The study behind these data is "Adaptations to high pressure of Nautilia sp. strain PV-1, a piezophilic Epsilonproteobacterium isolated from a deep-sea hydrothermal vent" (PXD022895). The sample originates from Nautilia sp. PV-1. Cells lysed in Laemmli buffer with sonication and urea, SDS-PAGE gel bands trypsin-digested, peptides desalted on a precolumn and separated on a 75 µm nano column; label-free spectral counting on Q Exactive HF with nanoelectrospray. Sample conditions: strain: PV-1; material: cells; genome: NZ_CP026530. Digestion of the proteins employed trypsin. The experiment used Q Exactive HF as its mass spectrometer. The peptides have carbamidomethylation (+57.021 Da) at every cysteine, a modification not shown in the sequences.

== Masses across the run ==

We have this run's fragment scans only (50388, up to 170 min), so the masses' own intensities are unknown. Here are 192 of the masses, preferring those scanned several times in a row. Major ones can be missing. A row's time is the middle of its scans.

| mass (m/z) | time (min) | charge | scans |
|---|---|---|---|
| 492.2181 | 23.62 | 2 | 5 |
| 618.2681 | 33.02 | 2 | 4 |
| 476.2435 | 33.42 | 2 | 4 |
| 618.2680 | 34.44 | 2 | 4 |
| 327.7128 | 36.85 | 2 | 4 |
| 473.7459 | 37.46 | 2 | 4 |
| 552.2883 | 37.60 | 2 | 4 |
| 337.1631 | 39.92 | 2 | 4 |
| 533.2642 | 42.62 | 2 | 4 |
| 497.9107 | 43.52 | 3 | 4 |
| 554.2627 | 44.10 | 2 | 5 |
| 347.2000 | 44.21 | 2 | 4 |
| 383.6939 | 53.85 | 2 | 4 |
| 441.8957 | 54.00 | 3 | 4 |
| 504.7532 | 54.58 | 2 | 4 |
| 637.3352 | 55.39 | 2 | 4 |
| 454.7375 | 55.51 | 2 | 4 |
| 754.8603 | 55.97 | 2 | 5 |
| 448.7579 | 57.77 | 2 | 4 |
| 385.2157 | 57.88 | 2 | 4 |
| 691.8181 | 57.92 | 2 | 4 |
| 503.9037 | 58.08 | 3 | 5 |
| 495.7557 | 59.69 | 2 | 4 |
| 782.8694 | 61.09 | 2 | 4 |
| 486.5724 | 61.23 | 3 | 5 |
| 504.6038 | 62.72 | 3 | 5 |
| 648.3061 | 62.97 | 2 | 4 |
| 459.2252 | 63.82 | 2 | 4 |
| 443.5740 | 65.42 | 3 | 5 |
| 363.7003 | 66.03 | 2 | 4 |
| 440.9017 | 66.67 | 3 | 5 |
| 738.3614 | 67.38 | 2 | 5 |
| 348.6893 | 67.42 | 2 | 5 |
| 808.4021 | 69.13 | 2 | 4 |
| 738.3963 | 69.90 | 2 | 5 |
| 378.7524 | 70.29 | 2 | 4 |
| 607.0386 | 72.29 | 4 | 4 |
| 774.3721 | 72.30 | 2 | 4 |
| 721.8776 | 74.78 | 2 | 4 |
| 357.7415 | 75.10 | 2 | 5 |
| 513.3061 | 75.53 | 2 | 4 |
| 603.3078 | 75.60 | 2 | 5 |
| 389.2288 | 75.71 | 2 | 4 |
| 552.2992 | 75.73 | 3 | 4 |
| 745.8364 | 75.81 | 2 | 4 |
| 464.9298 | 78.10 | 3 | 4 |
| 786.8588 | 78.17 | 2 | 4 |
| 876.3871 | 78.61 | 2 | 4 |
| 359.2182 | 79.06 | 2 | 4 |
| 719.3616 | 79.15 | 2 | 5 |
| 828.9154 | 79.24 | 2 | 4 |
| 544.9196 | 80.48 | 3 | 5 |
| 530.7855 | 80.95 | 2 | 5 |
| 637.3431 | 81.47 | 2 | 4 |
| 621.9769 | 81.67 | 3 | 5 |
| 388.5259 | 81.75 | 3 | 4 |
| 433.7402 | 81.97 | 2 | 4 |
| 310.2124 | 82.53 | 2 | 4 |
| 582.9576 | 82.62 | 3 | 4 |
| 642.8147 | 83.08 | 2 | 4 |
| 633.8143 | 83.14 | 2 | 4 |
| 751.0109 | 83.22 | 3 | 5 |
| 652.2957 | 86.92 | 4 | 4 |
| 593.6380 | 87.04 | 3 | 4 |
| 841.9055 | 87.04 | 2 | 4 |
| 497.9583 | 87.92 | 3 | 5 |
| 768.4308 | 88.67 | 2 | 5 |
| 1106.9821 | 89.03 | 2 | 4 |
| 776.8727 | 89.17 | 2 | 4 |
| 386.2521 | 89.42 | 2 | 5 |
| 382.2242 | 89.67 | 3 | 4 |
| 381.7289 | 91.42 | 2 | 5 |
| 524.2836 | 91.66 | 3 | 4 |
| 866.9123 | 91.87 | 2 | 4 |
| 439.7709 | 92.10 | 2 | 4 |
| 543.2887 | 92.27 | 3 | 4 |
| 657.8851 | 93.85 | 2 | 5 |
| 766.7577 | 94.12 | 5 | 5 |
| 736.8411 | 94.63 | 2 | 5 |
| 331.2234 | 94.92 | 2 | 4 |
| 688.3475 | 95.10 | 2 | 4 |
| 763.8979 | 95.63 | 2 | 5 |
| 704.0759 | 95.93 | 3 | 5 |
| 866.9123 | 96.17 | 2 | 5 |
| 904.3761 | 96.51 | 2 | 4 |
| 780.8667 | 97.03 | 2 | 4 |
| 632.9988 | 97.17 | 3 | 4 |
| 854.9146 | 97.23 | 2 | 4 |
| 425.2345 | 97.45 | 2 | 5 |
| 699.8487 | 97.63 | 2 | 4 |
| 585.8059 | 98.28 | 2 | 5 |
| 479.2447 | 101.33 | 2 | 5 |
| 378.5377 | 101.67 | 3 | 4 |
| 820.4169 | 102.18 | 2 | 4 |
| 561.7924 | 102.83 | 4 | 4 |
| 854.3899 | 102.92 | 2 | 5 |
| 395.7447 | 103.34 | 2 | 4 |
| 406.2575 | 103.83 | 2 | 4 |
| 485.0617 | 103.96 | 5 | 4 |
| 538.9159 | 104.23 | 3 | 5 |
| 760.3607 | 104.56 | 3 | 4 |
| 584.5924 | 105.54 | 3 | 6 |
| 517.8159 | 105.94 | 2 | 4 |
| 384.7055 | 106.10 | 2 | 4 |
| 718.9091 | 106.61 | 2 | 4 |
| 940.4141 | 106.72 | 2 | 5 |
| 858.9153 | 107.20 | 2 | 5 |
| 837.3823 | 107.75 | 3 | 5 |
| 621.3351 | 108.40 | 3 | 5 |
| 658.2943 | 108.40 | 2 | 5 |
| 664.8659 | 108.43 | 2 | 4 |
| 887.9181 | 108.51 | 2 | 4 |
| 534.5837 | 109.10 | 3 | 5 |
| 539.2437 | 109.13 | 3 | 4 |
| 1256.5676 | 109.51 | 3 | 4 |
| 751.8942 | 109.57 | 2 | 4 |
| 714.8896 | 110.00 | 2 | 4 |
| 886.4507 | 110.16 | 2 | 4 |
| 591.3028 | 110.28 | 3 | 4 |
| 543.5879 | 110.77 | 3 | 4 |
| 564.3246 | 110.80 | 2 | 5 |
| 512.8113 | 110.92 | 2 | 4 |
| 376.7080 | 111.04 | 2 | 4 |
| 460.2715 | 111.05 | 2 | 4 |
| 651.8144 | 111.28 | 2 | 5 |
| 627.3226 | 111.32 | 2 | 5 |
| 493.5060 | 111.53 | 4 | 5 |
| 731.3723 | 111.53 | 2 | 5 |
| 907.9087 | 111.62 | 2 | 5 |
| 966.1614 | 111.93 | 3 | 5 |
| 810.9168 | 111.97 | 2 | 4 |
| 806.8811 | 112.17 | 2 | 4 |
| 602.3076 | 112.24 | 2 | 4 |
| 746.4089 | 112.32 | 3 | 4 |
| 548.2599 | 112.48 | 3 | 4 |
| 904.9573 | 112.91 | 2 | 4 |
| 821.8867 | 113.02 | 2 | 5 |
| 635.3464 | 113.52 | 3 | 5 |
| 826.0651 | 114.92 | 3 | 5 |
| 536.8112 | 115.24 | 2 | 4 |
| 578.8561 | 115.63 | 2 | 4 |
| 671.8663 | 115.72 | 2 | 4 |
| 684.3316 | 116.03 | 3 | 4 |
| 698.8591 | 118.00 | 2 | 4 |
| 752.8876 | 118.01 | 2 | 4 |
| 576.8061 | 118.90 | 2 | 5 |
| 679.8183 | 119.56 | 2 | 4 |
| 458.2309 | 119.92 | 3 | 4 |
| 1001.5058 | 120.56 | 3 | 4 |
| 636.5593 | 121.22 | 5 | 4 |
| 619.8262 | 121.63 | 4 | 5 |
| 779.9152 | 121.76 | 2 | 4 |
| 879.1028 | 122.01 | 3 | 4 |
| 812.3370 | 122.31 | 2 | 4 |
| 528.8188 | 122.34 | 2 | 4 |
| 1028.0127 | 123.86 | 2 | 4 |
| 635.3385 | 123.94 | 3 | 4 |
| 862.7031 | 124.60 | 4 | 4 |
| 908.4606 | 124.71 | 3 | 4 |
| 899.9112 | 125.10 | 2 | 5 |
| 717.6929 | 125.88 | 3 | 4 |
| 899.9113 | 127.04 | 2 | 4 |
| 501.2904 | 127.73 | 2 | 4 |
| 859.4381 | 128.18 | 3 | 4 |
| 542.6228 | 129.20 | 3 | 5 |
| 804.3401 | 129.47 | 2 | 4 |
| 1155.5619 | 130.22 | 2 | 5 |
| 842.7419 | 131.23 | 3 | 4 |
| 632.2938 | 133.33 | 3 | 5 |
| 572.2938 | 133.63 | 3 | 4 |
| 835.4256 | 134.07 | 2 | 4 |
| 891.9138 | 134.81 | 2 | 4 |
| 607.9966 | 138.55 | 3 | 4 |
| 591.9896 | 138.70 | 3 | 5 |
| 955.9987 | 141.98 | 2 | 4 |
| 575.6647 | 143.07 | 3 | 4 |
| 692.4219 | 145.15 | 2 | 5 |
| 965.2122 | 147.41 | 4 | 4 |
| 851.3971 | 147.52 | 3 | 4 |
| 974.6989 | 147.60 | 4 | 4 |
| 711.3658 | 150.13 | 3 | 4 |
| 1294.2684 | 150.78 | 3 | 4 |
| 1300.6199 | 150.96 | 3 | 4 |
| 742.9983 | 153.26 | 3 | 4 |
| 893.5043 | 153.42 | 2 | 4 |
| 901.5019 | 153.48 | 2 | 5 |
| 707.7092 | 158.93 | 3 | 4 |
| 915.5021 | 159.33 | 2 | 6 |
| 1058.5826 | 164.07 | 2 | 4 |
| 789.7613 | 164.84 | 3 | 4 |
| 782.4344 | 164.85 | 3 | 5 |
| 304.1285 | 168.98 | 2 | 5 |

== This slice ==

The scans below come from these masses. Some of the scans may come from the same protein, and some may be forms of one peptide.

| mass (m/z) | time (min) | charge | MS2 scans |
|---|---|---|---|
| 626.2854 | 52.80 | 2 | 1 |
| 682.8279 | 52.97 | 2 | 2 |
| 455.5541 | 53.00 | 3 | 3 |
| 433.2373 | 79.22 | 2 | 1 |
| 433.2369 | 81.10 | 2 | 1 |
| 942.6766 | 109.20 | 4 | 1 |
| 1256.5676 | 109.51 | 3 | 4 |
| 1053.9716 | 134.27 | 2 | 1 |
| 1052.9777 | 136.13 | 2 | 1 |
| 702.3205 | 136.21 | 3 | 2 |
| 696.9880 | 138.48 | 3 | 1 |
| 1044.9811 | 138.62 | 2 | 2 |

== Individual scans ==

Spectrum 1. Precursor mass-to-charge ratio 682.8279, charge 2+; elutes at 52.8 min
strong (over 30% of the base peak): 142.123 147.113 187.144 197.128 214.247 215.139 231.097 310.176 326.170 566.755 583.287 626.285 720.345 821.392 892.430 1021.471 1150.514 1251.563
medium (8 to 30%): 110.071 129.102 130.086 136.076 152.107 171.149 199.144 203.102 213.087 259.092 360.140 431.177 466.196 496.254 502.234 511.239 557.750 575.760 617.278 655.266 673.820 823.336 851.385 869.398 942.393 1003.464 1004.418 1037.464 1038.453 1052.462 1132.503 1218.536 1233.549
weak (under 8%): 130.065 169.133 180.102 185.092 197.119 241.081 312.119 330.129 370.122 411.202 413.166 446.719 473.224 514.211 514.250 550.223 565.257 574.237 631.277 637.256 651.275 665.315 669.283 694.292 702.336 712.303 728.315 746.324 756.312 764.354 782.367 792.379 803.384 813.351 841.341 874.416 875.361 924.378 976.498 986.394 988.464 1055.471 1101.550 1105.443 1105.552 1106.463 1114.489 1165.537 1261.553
Peptide: ITEEATHSWYK
Match confidence: 99%
Next best: -
Ion assignments:
626.285  y10(2+)
187.144  a2
1150.514  y9
1021.471  y8
892.430  y7
197.128  b2-H2O
215.139  b2
1251.563  y10
821.392  y6
583.287  y4
566.755  y9-H2O(2+)
231.097  internal TE
147.113  y1
720.345  y5
310.176  y2
326.170  b3-H2O
203.102  internal TE-CO
575.760  y9(2+)
129.102  y1-H2O
496.254  y3
130.086  y1-NH3
617.278  y10-H2O(2+)
360.140  internal TEE
1132.503  y9-H2O
511.239  y8(2+)
136.076  imm Y
1233.549  y10-H2O
502.234  y8-H2O(2+)
1003.464  y8-H2O
259.092  internal EE
673.820  prec-H2O(2+)
851.385  b8-H2O
1218.536  b10
1037.464  b9-H2O
110.071  imm H
869.398  b8
213.087  internal TE-H2O
431.177  internal TEEA
874.416  y7-H2O
473.224  b4
1055.471  b9
764.354  b7-H2O
574.237  internal HSWY
446.719  y7(2+)
702.336  y5-H2O
803.384  y6-H2O
411.202  y6(2+)
782.367  b7
330.129  internal EEA
241.081  internal EE-H2O
312.119  internal EEA-H2O

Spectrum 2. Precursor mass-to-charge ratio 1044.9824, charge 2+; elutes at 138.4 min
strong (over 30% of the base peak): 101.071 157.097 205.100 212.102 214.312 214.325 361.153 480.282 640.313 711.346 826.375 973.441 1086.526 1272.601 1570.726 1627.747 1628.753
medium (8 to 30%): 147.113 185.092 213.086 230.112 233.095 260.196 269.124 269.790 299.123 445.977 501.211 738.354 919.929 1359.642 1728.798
Peptide: TMQTGPNSWLFDACGYIK
Match confidence: 99%
Next best: -
Ion assignments:
973.441  y8
1086.526  y9
711.346  y6
205.100  a2
1628.753  y14+i
826.375  y7
1570.726  y13
1627.747  y14
212.102  internal PN
1272.601  y10
361.153  b3
640.313  y5
480.282  y4
101.071  imm Q
233.095  b2
919.929  y16-H2O(2+)
1359.642  y11
1728.798  y15
501.211  b5-H2O
147.113  y1
260.196  y2
230.112  internal QT
269.124  internal GPN

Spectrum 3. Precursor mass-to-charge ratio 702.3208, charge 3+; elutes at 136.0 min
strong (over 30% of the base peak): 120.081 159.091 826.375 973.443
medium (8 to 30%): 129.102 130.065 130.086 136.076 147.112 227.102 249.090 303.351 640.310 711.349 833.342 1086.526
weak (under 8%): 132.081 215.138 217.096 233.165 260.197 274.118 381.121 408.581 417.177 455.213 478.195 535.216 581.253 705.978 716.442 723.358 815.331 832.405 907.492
Against scan 2, the neutral mass is about 15.99 Da heavier. Shared peaks include scan 2's y1, y2, y5, y6, y7, y8 and y9. Moved by the same mass: scan 2's b2 to 249.090.
Peptide: TM[Oxidation]QTGPNSWLFDACGYIK
Match confidence: 99%
Next best: -
Ion assignments:
159.091  imm W
973.443  y8
120.081  imm F
826.375  y7
1086.526  y9
129.102  y1-H2O
640.310  y5
833.342  b8
249.090  b2
136.076  imm Y
711.349  y6
147.112  y1
130.086  y1-NH3
478.195  b4
274.118  internal SW
535.216  b5
260.197  y2
381.121  internal CGY
815.331  b8-H2O

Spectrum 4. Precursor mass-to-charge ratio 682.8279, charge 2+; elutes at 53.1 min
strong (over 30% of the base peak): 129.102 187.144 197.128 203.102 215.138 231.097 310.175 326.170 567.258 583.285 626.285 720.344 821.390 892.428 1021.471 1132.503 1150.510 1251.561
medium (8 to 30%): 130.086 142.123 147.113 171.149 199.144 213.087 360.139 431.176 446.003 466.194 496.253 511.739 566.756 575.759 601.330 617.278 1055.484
The same precursor as scan 1 and at about the same time. Recurring here: scan 1's y5, y6, y7, y8, y9, y9(2+), y10 and y10(2+).
Peptide: ITEEATHSWYK
Match confidence: 99%
Next best: -
Ion assignments:
1150.510  y9
626.285  y10(2+)
1021.471  y8
187.144  a2
892.428  y7
215.138  b2
1251.561  y10
821.390  y6
197.128  b2-H2O
720.344  y5
129.102  y1-H2O
583.285  y4
231.097  internal TE
326.170  b3-H2O
1132.503  y9-H2O
310.175  y2
203.102  internal TE-CO
147.113  y1
566.756  y9-H2O(2+)
617.278  y10-H2O(2+)
130.086  y1-NH3
360.139  internal TEE
496.253  y3
575.759  y9(2+)
213.087  internal TE-H2O
1055.484  b9
431.176  internal TEEA

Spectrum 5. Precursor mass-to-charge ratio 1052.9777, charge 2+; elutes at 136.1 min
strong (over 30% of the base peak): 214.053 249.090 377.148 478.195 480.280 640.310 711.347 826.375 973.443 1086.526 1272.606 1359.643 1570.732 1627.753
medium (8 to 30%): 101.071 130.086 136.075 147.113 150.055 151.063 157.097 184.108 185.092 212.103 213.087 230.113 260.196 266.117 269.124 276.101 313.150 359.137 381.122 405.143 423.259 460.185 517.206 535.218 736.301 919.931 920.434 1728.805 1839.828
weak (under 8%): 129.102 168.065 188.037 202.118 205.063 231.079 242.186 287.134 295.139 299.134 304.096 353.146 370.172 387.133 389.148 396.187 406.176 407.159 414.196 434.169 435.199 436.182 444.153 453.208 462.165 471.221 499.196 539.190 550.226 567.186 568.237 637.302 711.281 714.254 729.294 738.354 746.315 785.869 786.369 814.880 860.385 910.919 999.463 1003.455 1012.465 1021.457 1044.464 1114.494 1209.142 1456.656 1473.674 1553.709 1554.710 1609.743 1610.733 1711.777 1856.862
Same neutral mass as scan 3, in a different charge state and at about the same time. Shared peaks include that scan's b5, y1, y2, y5, y6, y7, y8 and y9.
Peptide: TM[Oxidation]QTGPNSWLFDACGYIK
Match confidence: 99%
Next best: -
Ion assignments:
973.443  y8
249.090  b2
1086.526  y9
711.347  y6
1627.753  y14
826.375  y7
1570.732  y13
377.148  b3
640.310  y5
1272.606  y10
480.280  y4
478.195  b4
1359.643  y11
260.196  y2
1728.805  y15
313.150  b3-CH4SO
212.103  internal PN
185.092  b2-CH4SO
147.113  y1
230.113  internal QT
460.185  b4-H2O
517.206  b5-H2O
920.434  y16-H2O(2+)+i
101.071  imm Q
269.124  internal GPN
276.101  internal M[Oxidation]Q
919.931  y16-H2O(2+)
136.075  imm Y
535.218  b5
359.137  b3-H2O
423.259  y3
130.086  y1-NH3
381.122  internal CGY
184.108  internal PN-CO
1839.828  y16-NH3
129.102  y1-H2O
414.196  b4-CH4SO
786.369  y13(2+)+i
1473.674  y12
1610.733  y14-NH3
370.172  internal TGPN
287.134  internal QTG
1044.464  prec-NH3(2+)
202.118  internal QT-CO
785.869  y13(2+)
299.134  internal PNS
1711.777  y15-NH3
231.079  b2-H2O
746.315  b7
1114.494  b10-H2O
1609.743  y14-H2O
242.186  y2-H2O
1856.862  y16
1553.709  y13-NH3
434.169  internal M[Oxidation]QTG
471.221  b5-CH4SO
1456.656  y12-NH3

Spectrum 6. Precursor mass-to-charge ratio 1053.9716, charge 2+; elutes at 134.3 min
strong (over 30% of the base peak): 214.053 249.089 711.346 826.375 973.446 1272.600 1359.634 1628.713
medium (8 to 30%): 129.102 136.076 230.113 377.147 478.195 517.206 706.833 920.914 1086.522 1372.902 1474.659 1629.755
Peptide: TM[Oxidation]QTGPN[Deamidated]SWLFDACGYIK selected as M+1
Match confidence: 90%
Next best: -
Ion assignments:
249.089  b2
711.346  y6
1359.634  y11
1272.600  y10
973.446  y8
826.375  y7
1086.522  y9
920.914  y16-NH3(2+)
377.147  b3
478.195  b4
129.102  y1-H2O
1474.659  y12
136.076  imm Y
517.206  b5-H2O
230.113  internal QT

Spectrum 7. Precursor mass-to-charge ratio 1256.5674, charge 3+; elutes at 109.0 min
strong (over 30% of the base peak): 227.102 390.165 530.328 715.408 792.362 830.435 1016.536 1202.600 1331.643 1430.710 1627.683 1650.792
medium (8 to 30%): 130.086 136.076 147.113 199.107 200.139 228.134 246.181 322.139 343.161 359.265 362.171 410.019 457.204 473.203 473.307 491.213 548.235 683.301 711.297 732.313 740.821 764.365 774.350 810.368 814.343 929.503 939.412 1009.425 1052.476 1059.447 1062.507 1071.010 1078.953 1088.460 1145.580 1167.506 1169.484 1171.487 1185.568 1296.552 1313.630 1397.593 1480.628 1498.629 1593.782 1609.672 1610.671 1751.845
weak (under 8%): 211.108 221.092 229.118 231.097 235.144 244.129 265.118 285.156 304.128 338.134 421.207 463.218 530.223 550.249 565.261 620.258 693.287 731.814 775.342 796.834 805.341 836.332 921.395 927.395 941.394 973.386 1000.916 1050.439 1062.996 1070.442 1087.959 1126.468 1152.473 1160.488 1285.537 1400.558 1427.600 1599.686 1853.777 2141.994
Peptide: NLDNPTHPYDETTEPEYTGYVEGESVDGQGNIVK
Match confidence: 99%
Next best: -
Ion assignments:
1331.643  y13
1202.600  y12
1627.683  b14
715.408  y7
1016.536  y10
830.435  y8
227.102  internal EP
1430.710  y14
390.165  internal PEY
792.362  b7
530.328  y5
1650.792  y16
929.503  y9
1071.010  y20(2+)
200.139  a2
491.213  internal PEYT
228.134  b2
1145.580  y11
1610.671  b14-NH3
711.297  internal PEYTGY
147.113  y1
1313.630  y13-H2O
246.181  y2
136.076  imm Y
322.139  internal YTG
457.204  b4
1609.672  b14-H2O
199.107  internal PT
359.265  y3
1167.506  b10
548.235  internal PEYTG
1751.845  y17
1397.593  b12
764.365  a7
1088.460  b19(2+)+i
814.343  b14(2+)
774.350  b7-H2O
740.821  b13-H2O(2+)
130.086  y1-NH3
1593.782  y15
473.307  y4
1052.476  b9
1498.629  b13
1480.628  b13-H2O
1059.447  b18(2+)
1169.484  b20(2+)
343.161  b3
1296.552  b11
1078.953  b19-H2O(2+)
1185.568  y12-NH3
1050.439  b18-H2O(2+)
1087.959  b19(2+)
304.128  internal YTG-H2O
229.118  internal LD
265.118  internal YT
927.395  b16(2+)
775.342  b7-NH3
421.207  internal TGYV
1160.488  b20-H2O(2+)
805.341  b14-H2O(2+)
285.156  internal GNI
1599.686  a14
1853.777  b16
221.092  internal GY
231.097  internal ET
211.108  b2-NH3

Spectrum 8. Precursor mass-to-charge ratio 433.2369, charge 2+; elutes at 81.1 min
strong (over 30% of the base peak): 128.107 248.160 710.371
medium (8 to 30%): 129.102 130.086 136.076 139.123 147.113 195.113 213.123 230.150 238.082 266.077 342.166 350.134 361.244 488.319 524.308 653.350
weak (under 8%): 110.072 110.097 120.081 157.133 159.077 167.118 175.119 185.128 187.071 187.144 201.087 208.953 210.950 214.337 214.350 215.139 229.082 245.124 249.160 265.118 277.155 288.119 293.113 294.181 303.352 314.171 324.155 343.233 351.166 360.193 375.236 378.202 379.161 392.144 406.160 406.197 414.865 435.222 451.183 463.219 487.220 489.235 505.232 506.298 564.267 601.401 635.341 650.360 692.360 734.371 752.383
Peptide: [Acetyl]-LGEYLTK
Match confidence: 85%
Next best: -
Ion assignments:
128.107  a1
710.371  y6
248.160  y2
136.076  imm Y
350.134  internal GEY
342.166  b3
524.308  y4
147.113  y1
129.102  y1-H2O
361.244  y3
653.350  y5
195.113  b2-H2O
213.123  b2
130.086  y1-NH3
230.150  y2-H2O
185.128  a2
635.341  y5-H2O
293.113  internal EY
692.360  y6-H2O
215.139  internal LT
249.160  internal YL-CO
187.071  internal GE
277.155  internal YL
505.232  b4
324.155  b3-H2O
463.219  internal GEYL
265.118  internal EY-CO
378.202  internal YLT
506.298  y4-H2O
343.233  y3-H2O
406.197  internal EYL
314.171  a3
187.144  internal LT-CO
159.077  internal GE-CO
487.220  b4-H2O
360.193  internal YLT-H2O

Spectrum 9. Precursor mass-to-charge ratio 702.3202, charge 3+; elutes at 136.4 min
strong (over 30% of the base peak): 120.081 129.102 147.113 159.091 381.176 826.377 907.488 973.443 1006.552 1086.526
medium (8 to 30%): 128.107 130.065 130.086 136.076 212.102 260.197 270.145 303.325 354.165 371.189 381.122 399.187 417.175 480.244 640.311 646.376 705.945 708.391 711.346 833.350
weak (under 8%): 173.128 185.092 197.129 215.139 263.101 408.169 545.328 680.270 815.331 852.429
The same precursor as scan 3 and at about the same time. Recurring here: scan 3's b8, y1, y2, y5, y6, y7, y8 and y9.
Peptide: TM[Oxidation]QTGPNSWLFDACGYIK
Match confidence: 90%
Next best: -
Ion assignments:
973.443  y8
159.091  imm W
120.081  imm F
826.377  y7
1086.526  y9
129.102  y1-H2O
147.113  y1
136.076  imm Y
640.311  y5
711.346  y6
833.350  b8
260.197  y2
212.102  internal PN
381.122  internal CGY
130.086  y1-NH3
263.101  internal FD
815.331  b8-H2O
185.092  b2-CH4SO

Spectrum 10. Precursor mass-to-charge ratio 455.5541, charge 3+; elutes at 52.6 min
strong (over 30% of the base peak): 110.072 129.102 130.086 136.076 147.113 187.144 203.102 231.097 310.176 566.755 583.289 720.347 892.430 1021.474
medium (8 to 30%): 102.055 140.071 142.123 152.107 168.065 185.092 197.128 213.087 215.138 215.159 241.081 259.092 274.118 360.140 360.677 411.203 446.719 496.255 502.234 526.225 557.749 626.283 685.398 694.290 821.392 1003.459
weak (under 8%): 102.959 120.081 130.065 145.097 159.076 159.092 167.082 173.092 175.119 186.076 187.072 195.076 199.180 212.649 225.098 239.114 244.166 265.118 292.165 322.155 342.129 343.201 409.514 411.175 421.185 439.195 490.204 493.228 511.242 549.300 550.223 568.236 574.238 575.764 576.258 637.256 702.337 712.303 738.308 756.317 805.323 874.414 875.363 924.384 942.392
Same neutral mass as scan 1, in a different charge state and at about the same time. Recurring here: that scan's y6, y6(2+), y7, y7(2+), y8, y8(2+), y9(2+) and y10(2+).
Peptide: ITEEATHSWYK
Match confidence: 99%
Next best: -
Ion assignments:
203.102  internal TE-CO
231.097  internal TE
147.113  y1
129.102  y1-H2O
1021.474  y8
187.144  a2
136.076  imm Y
583.289  y4
720.347  y5
892.430  y7
310.176  y2
130.086  y1-NH3
566.755  y9-H2O(2+)
110.072  imm H
821.392  y6
502.234  y8-H2O(2+)
213.087  internal TE-H2O
360.677  y5(2+)
215.138  b2
241.081  internal EE-H2O
496.255  y3
360.140  internal TEE
259.092  internal EE
626.283  y10(2+)
1003.459  y8-H2O
197.128  b2-H2O
446.719  y7(2+)
102.055  imm E
274.118  internal SW
411.203  y6(2+)
511.242  y8(2+)
575.764  y9(2+)
411.175  internal HSW
173.092  internal AT
574.238  internal HSWY
874.414  y7-H2O
225.098  internal HS
239.114  internal TH
342.129  internal TEE-H2O
439.195  internal EATH
292.165  y2-H2O
702.337  y5-H2O
159.092  imm W
145.097  internal AT-CO

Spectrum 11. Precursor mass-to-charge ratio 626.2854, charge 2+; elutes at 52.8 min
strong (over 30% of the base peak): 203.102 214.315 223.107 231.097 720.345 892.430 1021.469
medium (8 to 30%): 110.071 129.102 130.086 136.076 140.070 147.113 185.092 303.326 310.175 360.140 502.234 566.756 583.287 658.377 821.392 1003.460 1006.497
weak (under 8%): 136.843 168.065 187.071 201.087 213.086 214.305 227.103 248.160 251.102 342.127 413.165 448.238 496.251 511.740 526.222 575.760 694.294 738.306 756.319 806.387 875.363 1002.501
Compared with scan 10, this peptide measures about 113.08 Da lighter. Recurring here: scan 10's y2, y3, y4, y5, y6, y7, y8 and y9(2+).
Peptide: TEEATHSWYK
Match confidence: 99%
Next best: -
Ion assignments:
203.102  a2
231.097  b2
1021.469  y8
720.345  y5
892.430  y7
583.287  y4
147.113  y1
129.102  y1-H2O
821.392  y6
502.234  y8-H2O(2+)
310.175  y2
360.140  b3
1003.460  y8-H2O
136.076  imm Y
130.086  y1-NH3
566.756  y9-H2O(2+)
110.071  imm H
756.319  b7
575.760  y9(2+)
496.251  y3
738.306  b7-H2O
413.165  b4-H2O
201.087  internal EA
342.127  b3-H2O
213.086  b2-H2O

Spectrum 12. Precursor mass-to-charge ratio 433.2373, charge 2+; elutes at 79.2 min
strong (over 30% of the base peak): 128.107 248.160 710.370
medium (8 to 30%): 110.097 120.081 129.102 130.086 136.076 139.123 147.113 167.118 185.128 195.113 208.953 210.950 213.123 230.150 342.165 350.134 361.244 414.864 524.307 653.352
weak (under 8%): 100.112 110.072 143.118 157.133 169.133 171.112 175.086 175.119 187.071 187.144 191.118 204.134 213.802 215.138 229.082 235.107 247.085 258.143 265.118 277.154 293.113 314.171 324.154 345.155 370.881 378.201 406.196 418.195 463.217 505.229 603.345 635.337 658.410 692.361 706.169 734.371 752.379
The same precursor as scan 8, but 2 min earlier. Shared peaks include that scan's b3, b4, y1, y2, y3, y4, y5 and y6.
Peptide: [Acetyl]-LGEYLTK
Match confidence: 85%
Next best: -
Ion assignments:
128.107  a1
710.370  y6
248.160  y2
350.134  internal GEY
136.076  imm Y
524.307  y4
147.113  y1
129.102  y1-H2O
342.165  b3
213.123  b2
130.086  y1-NH3
361.244  y3
195.113  b2-H2O
185.128  a2
653.352  y5
230.150  y2-H2O
293.113  internal EY
692.361  y6-H2O
277.154  internal YL
215.138  internal LT
187.144  internal LT-CO
378.201  internal YLT
635.337  y5-H2O
187.071  internal GE
265.118  internal EY-CO
505.229  b4
314.171  a3
324.154  b3-H2O
463.217  internal GEYL
406.196  internal EYL

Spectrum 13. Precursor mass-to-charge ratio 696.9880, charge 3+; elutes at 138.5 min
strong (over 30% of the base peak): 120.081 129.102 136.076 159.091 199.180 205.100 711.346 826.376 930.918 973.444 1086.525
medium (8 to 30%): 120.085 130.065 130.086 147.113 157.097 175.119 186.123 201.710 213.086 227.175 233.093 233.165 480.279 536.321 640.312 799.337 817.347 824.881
Same neutral mass as scan 2, in a different charge state and at about the same time. Shared peaks include scan 2's b2, y1, y4, y5, y6, y7, y8 and y9.
Peptide: TMQTGPNSWLFDACGYIK
Match confidence: 99%
Next best: -
Ion assignments:
159.091  imm W
973.444  y8
120.081  imm F
826.376  y7
205.100  a2
1086.525  y9
136.076  imm Y
711.346  y6
129.102  y1-H2O
147.113  y1
480.279  y4
817.347  b8
640.312  y5
130.086  y1-NH3
799.337  b8-H2O
233.093  b2

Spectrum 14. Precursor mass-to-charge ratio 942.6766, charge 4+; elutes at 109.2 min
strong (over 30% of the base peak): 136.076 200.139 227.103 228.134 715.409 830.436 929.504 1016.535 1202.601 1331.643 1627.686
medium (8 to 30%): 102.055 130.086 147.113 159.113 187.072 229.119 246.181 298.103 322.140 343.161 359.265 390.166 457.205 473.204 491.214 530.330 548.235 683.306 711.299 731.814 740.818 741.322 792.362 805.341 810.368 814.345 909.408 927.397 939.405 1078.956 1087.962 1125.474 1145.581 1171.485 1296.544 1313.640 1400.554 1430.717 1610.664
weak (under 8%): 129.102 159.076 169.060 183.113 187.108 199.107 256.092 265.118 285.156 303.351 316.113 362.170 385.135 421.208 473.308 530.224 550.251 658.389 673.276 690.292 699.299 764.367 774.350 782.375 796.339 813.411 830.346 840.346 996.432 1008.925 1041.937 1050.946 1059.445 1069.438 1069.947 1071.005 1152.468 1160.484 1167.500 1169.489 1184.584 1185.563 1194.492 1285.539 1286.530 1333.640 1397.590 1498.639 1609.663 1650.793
The same neutral mass as scan 7, at another charge and at about the same time. The peaks in common include that scan's y9, y10, y11, y12, y13, y14, y16 and y20(2+).
Peptide: NLDNPTHPYDETTEPEYTGYVEGESVDGQGNIVK
Match confidence: 99%
Next best: -
Ion assignments:
830.436  y8
136.076  imm Y
715.409  y7
200.139  a2
1016.535  y10
1202.601  y12
1627.686  b14
1331.643  y13
227.103  internal EP
929.504  y9
228.134  b2
530.330  y5
390.166  internal PEY
147.113  y1
792.362  b7
246.181  y2
711.299  internal PEYTGY
1087.962  b19(2+)
1430.717  y14
457.205  b4
1145.581  y11
805.341  b14-H2O(2+)
130.086  y1-NH3
814.345  b14(2+)
343.161  b3
491.214  internal PEYT
927.397  b16(2+)
229.119  internal LD
187.072  internal EG
102.055  imm E
741.322  b13-H2O(2+)+i
740.818  b13-H2O(2+)
359.265  y3
1313.640  y13-H2O
548.235  internal PEYTG
322.140  internal YTG
159.113  internal SV-CO
1296.544  b11
1610.664  b14-NH3
1078.956  b19-H2O(2+)
298.103  internal EGE-H2O
1169.489  b20(2+)
658.389  y6
1397.590  b12
1609.663  b14-H2O
1167.500  b10
473.308  y4
1184.584  y12-H2O
159.076  internal TG
1008.925  b17(2+)
1160.484  b20-H2O(2+)
421.208  internal TGYV
813.411  y8-NH3
1650.793  y16
764.367  a7
316.113  internal EGE
265.118  internal YT
199.107  internal PT
187.108  internal SV
1059.445  b18(2+)
285.156  internal GNI
690.292  b12-H2O(2+)
1071.005  y20(2+)
699.299  b12(2+)
169.060  internal EG-H2O
1050.946  b18-NH3(2+)
129.102  y1-H2O
1498.639  b13
774.350  b7-H2O

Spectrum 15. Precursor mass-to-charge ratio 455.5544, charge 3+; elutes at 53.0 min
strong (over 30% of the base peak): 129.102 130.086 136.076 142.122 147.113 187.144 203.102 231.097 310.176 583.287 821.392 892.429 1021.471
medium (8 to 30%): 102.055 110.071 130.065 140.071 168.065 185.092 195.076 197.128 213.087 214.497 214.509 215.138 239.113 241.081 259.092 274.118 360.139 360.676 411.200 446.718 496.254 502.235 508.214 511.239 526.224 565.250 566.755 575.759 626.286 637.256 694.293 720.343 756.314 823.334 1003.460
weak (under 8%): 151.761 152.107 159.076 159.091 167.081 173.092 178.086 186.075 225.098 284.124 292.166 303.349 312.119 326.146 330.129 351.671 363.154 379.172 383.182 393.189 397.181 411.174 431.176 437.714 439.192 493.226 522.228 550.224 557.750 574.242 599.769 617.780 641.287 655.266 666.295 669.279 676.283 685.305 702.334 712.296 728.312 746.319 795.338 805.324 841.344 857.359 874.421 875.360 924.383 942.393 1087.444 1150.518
The same neutral mass as scan 1, at another charge and at about the same time. Shared peaks include that scan's y6(2+), y7, y7(2+), y8, y8(2+), y9, y9(2+) and y10(2+).
Peptide: ITEEATHSWYK
Match confidence: 99%
Next best: -
Ion assignments:
203.102  internal TE-CO
231.097  internal TE
187.144  a2
147.113  y1
583.287  y4
892.429  y7
1021.471  y8
310.176  y2
130.086  y1-NH3
129.102  y1-H2O
821.392  y6
136.076  imm Y
566.755  y9-H2O(2+)
720.343  y5
213.087  internal TE-H2O
626.286  y10(2+)
496.254  y3
241.081  internal EE-H2O
360.139  internal TEE
502.235  y8-H2O(2+)
110.071  imm H
215.138  b2
511.239  y8(2+)
102.055  imm E
274.118  internal SW
1003.460  y8-H2O
197.128  b2-H2O
259.092  internal EE
360.676  y5(2+)
575.759  y9(2+)
446.718  y7(2+)
239.113  internal TH
411.200  y6(2+)
312.119  internal EEA-H2O
159.091  imm W
702.334  y5-H2O
225.098  internal HS
874.421  y7-H2O
397.181  internal ATHS
351.671  y5-H2O(2+)
292.166  y2-H2O
431.176  internal TEEA
411.174  internal HSW
173.092  internal AT
1150.518  y9
326.146  internal THS
574.242  internal HSWY
437.714  y7-H2O(2+)
330.129  internal EEA
439.192  internal EATH

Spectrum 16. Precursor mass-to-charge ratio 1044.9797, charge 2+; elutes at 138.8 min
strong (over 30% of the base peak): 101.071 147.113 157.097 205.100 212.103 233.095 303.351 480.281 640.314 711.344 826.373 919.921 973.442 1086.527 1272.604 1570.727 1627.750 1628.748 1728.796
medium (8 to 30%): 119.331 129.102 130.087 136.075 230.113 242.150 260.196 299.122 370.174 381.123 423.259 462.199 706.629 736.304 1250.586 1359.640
Same neutral mass as scan 13, in a different charge state and at about the same time. The peaks in common include that scan's b2, y1, y4, y5, y6, y7, y8 and y9.
Peptide: TMQTGPNSWLFDACGYIK
Match confidence: 99%
Next best: -
Ion assignments:
973.442  y8
1086.527  y9
826.373  y7
205.100  a2
101.071  imm Q
1272.604  y10
212.103  internal PN
1628.748  y14+i
1570.727  y13
1627.750  y14
480.281  y4
147.113  y1
919.921  y16-H2O(2+)
640.314  y5
711.344  y6
233.095  b2
1728.796  y15
129.102  y1-H2O
260.196  y2
1359.640  y11
130.087  y1-NH3
381.123  internal CGY
136.075  imm Y
423.259  y3
370.174  internal TGPN
230.113  internal QT
462.199  b4

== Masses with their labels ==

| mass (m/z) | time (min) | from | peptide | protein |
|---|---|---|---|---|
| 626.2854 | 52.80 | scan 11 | TEEATHSWYK | Quinone-reactive Ni/Fe-hydrogenase large chain (B9L8N3) |
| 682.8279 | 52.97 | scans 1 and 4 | ITEEATHSWYK | Quinone-reactive Ni/Fe-hydrogenase large chain (B9L8N3) |
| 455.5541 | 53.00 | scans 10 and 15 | ITEEATHSWYK | Quinone-reactive Ni/Fe-hydrogenase large chain (B9L8N3) |
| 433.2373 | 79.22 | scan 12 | [Acetyl]-LGEYLTK | Quinone-reactive Ni/Fe-hydrogenase large chain (B9L8N3) |
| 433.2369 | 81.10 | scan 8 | [Acetyl]-LGEYLTK | Quinone-reactive Ni/Fe-hydrogenase large chain (B9L8N3) |
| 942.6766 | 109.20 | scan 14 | NLDNPTHPYDETTEPEYTGYVEGESVDGQGNIVK | Quinone-reactive Ni/Fe-hydrogenase large chain (B9L8N3) |
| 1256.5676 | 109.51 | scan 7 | NLDNPTHPYDETTEPEYTGYVEGESVDGQGNIVK | Quinone-reactive Ni/Fe-hydrogenase large chain (B9L8N3) |
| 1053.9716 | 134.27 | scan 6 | TM[Oxidation]QTGPN[Deamidated]SWLFDACGYIK selected as M+1 | Quinone-reactive Ni/Fe-hydrogenase large chain (B9L8N3) |
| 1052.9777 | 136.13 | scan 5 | TM[Oxidation]QTGPNSWLFDACGYIK | Quinone-reactive Ni/Fe-hydrogenase large chain (B9L8N3) |
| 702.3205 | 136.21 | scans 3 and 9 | TM[Oxidation]QTGPNSWLFDACGYIK | Quinone-reactive Ni/Fe-hydrogenase large chain (B9L8N3) |
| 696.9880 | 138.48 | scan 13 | TMQTGPNSWLFDACGYIK | Quinone-reactive Ni/Fe-hydrogenase large chain (B9L8N3) |
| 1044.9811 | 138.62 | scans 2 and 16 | TMQTGPNSWLFDACGYIK | Quinone-reactive Ni/Fe-hydrogenase large chain (B9L8N3) |

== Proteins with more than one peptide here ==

- Scans 1, 2, 3, 4, 5, 6, 7, 8, 9, 10, 11, 12, 13, 14, 15 and 16: 5 peptides of Quinone-reactive Ni/Fe-hydrogenase large chain (NAMH_0575, B9L8N3, Nautilia profundicola). These scans cover residues 240-246, 289-306 and 321-365 of its 579 residues.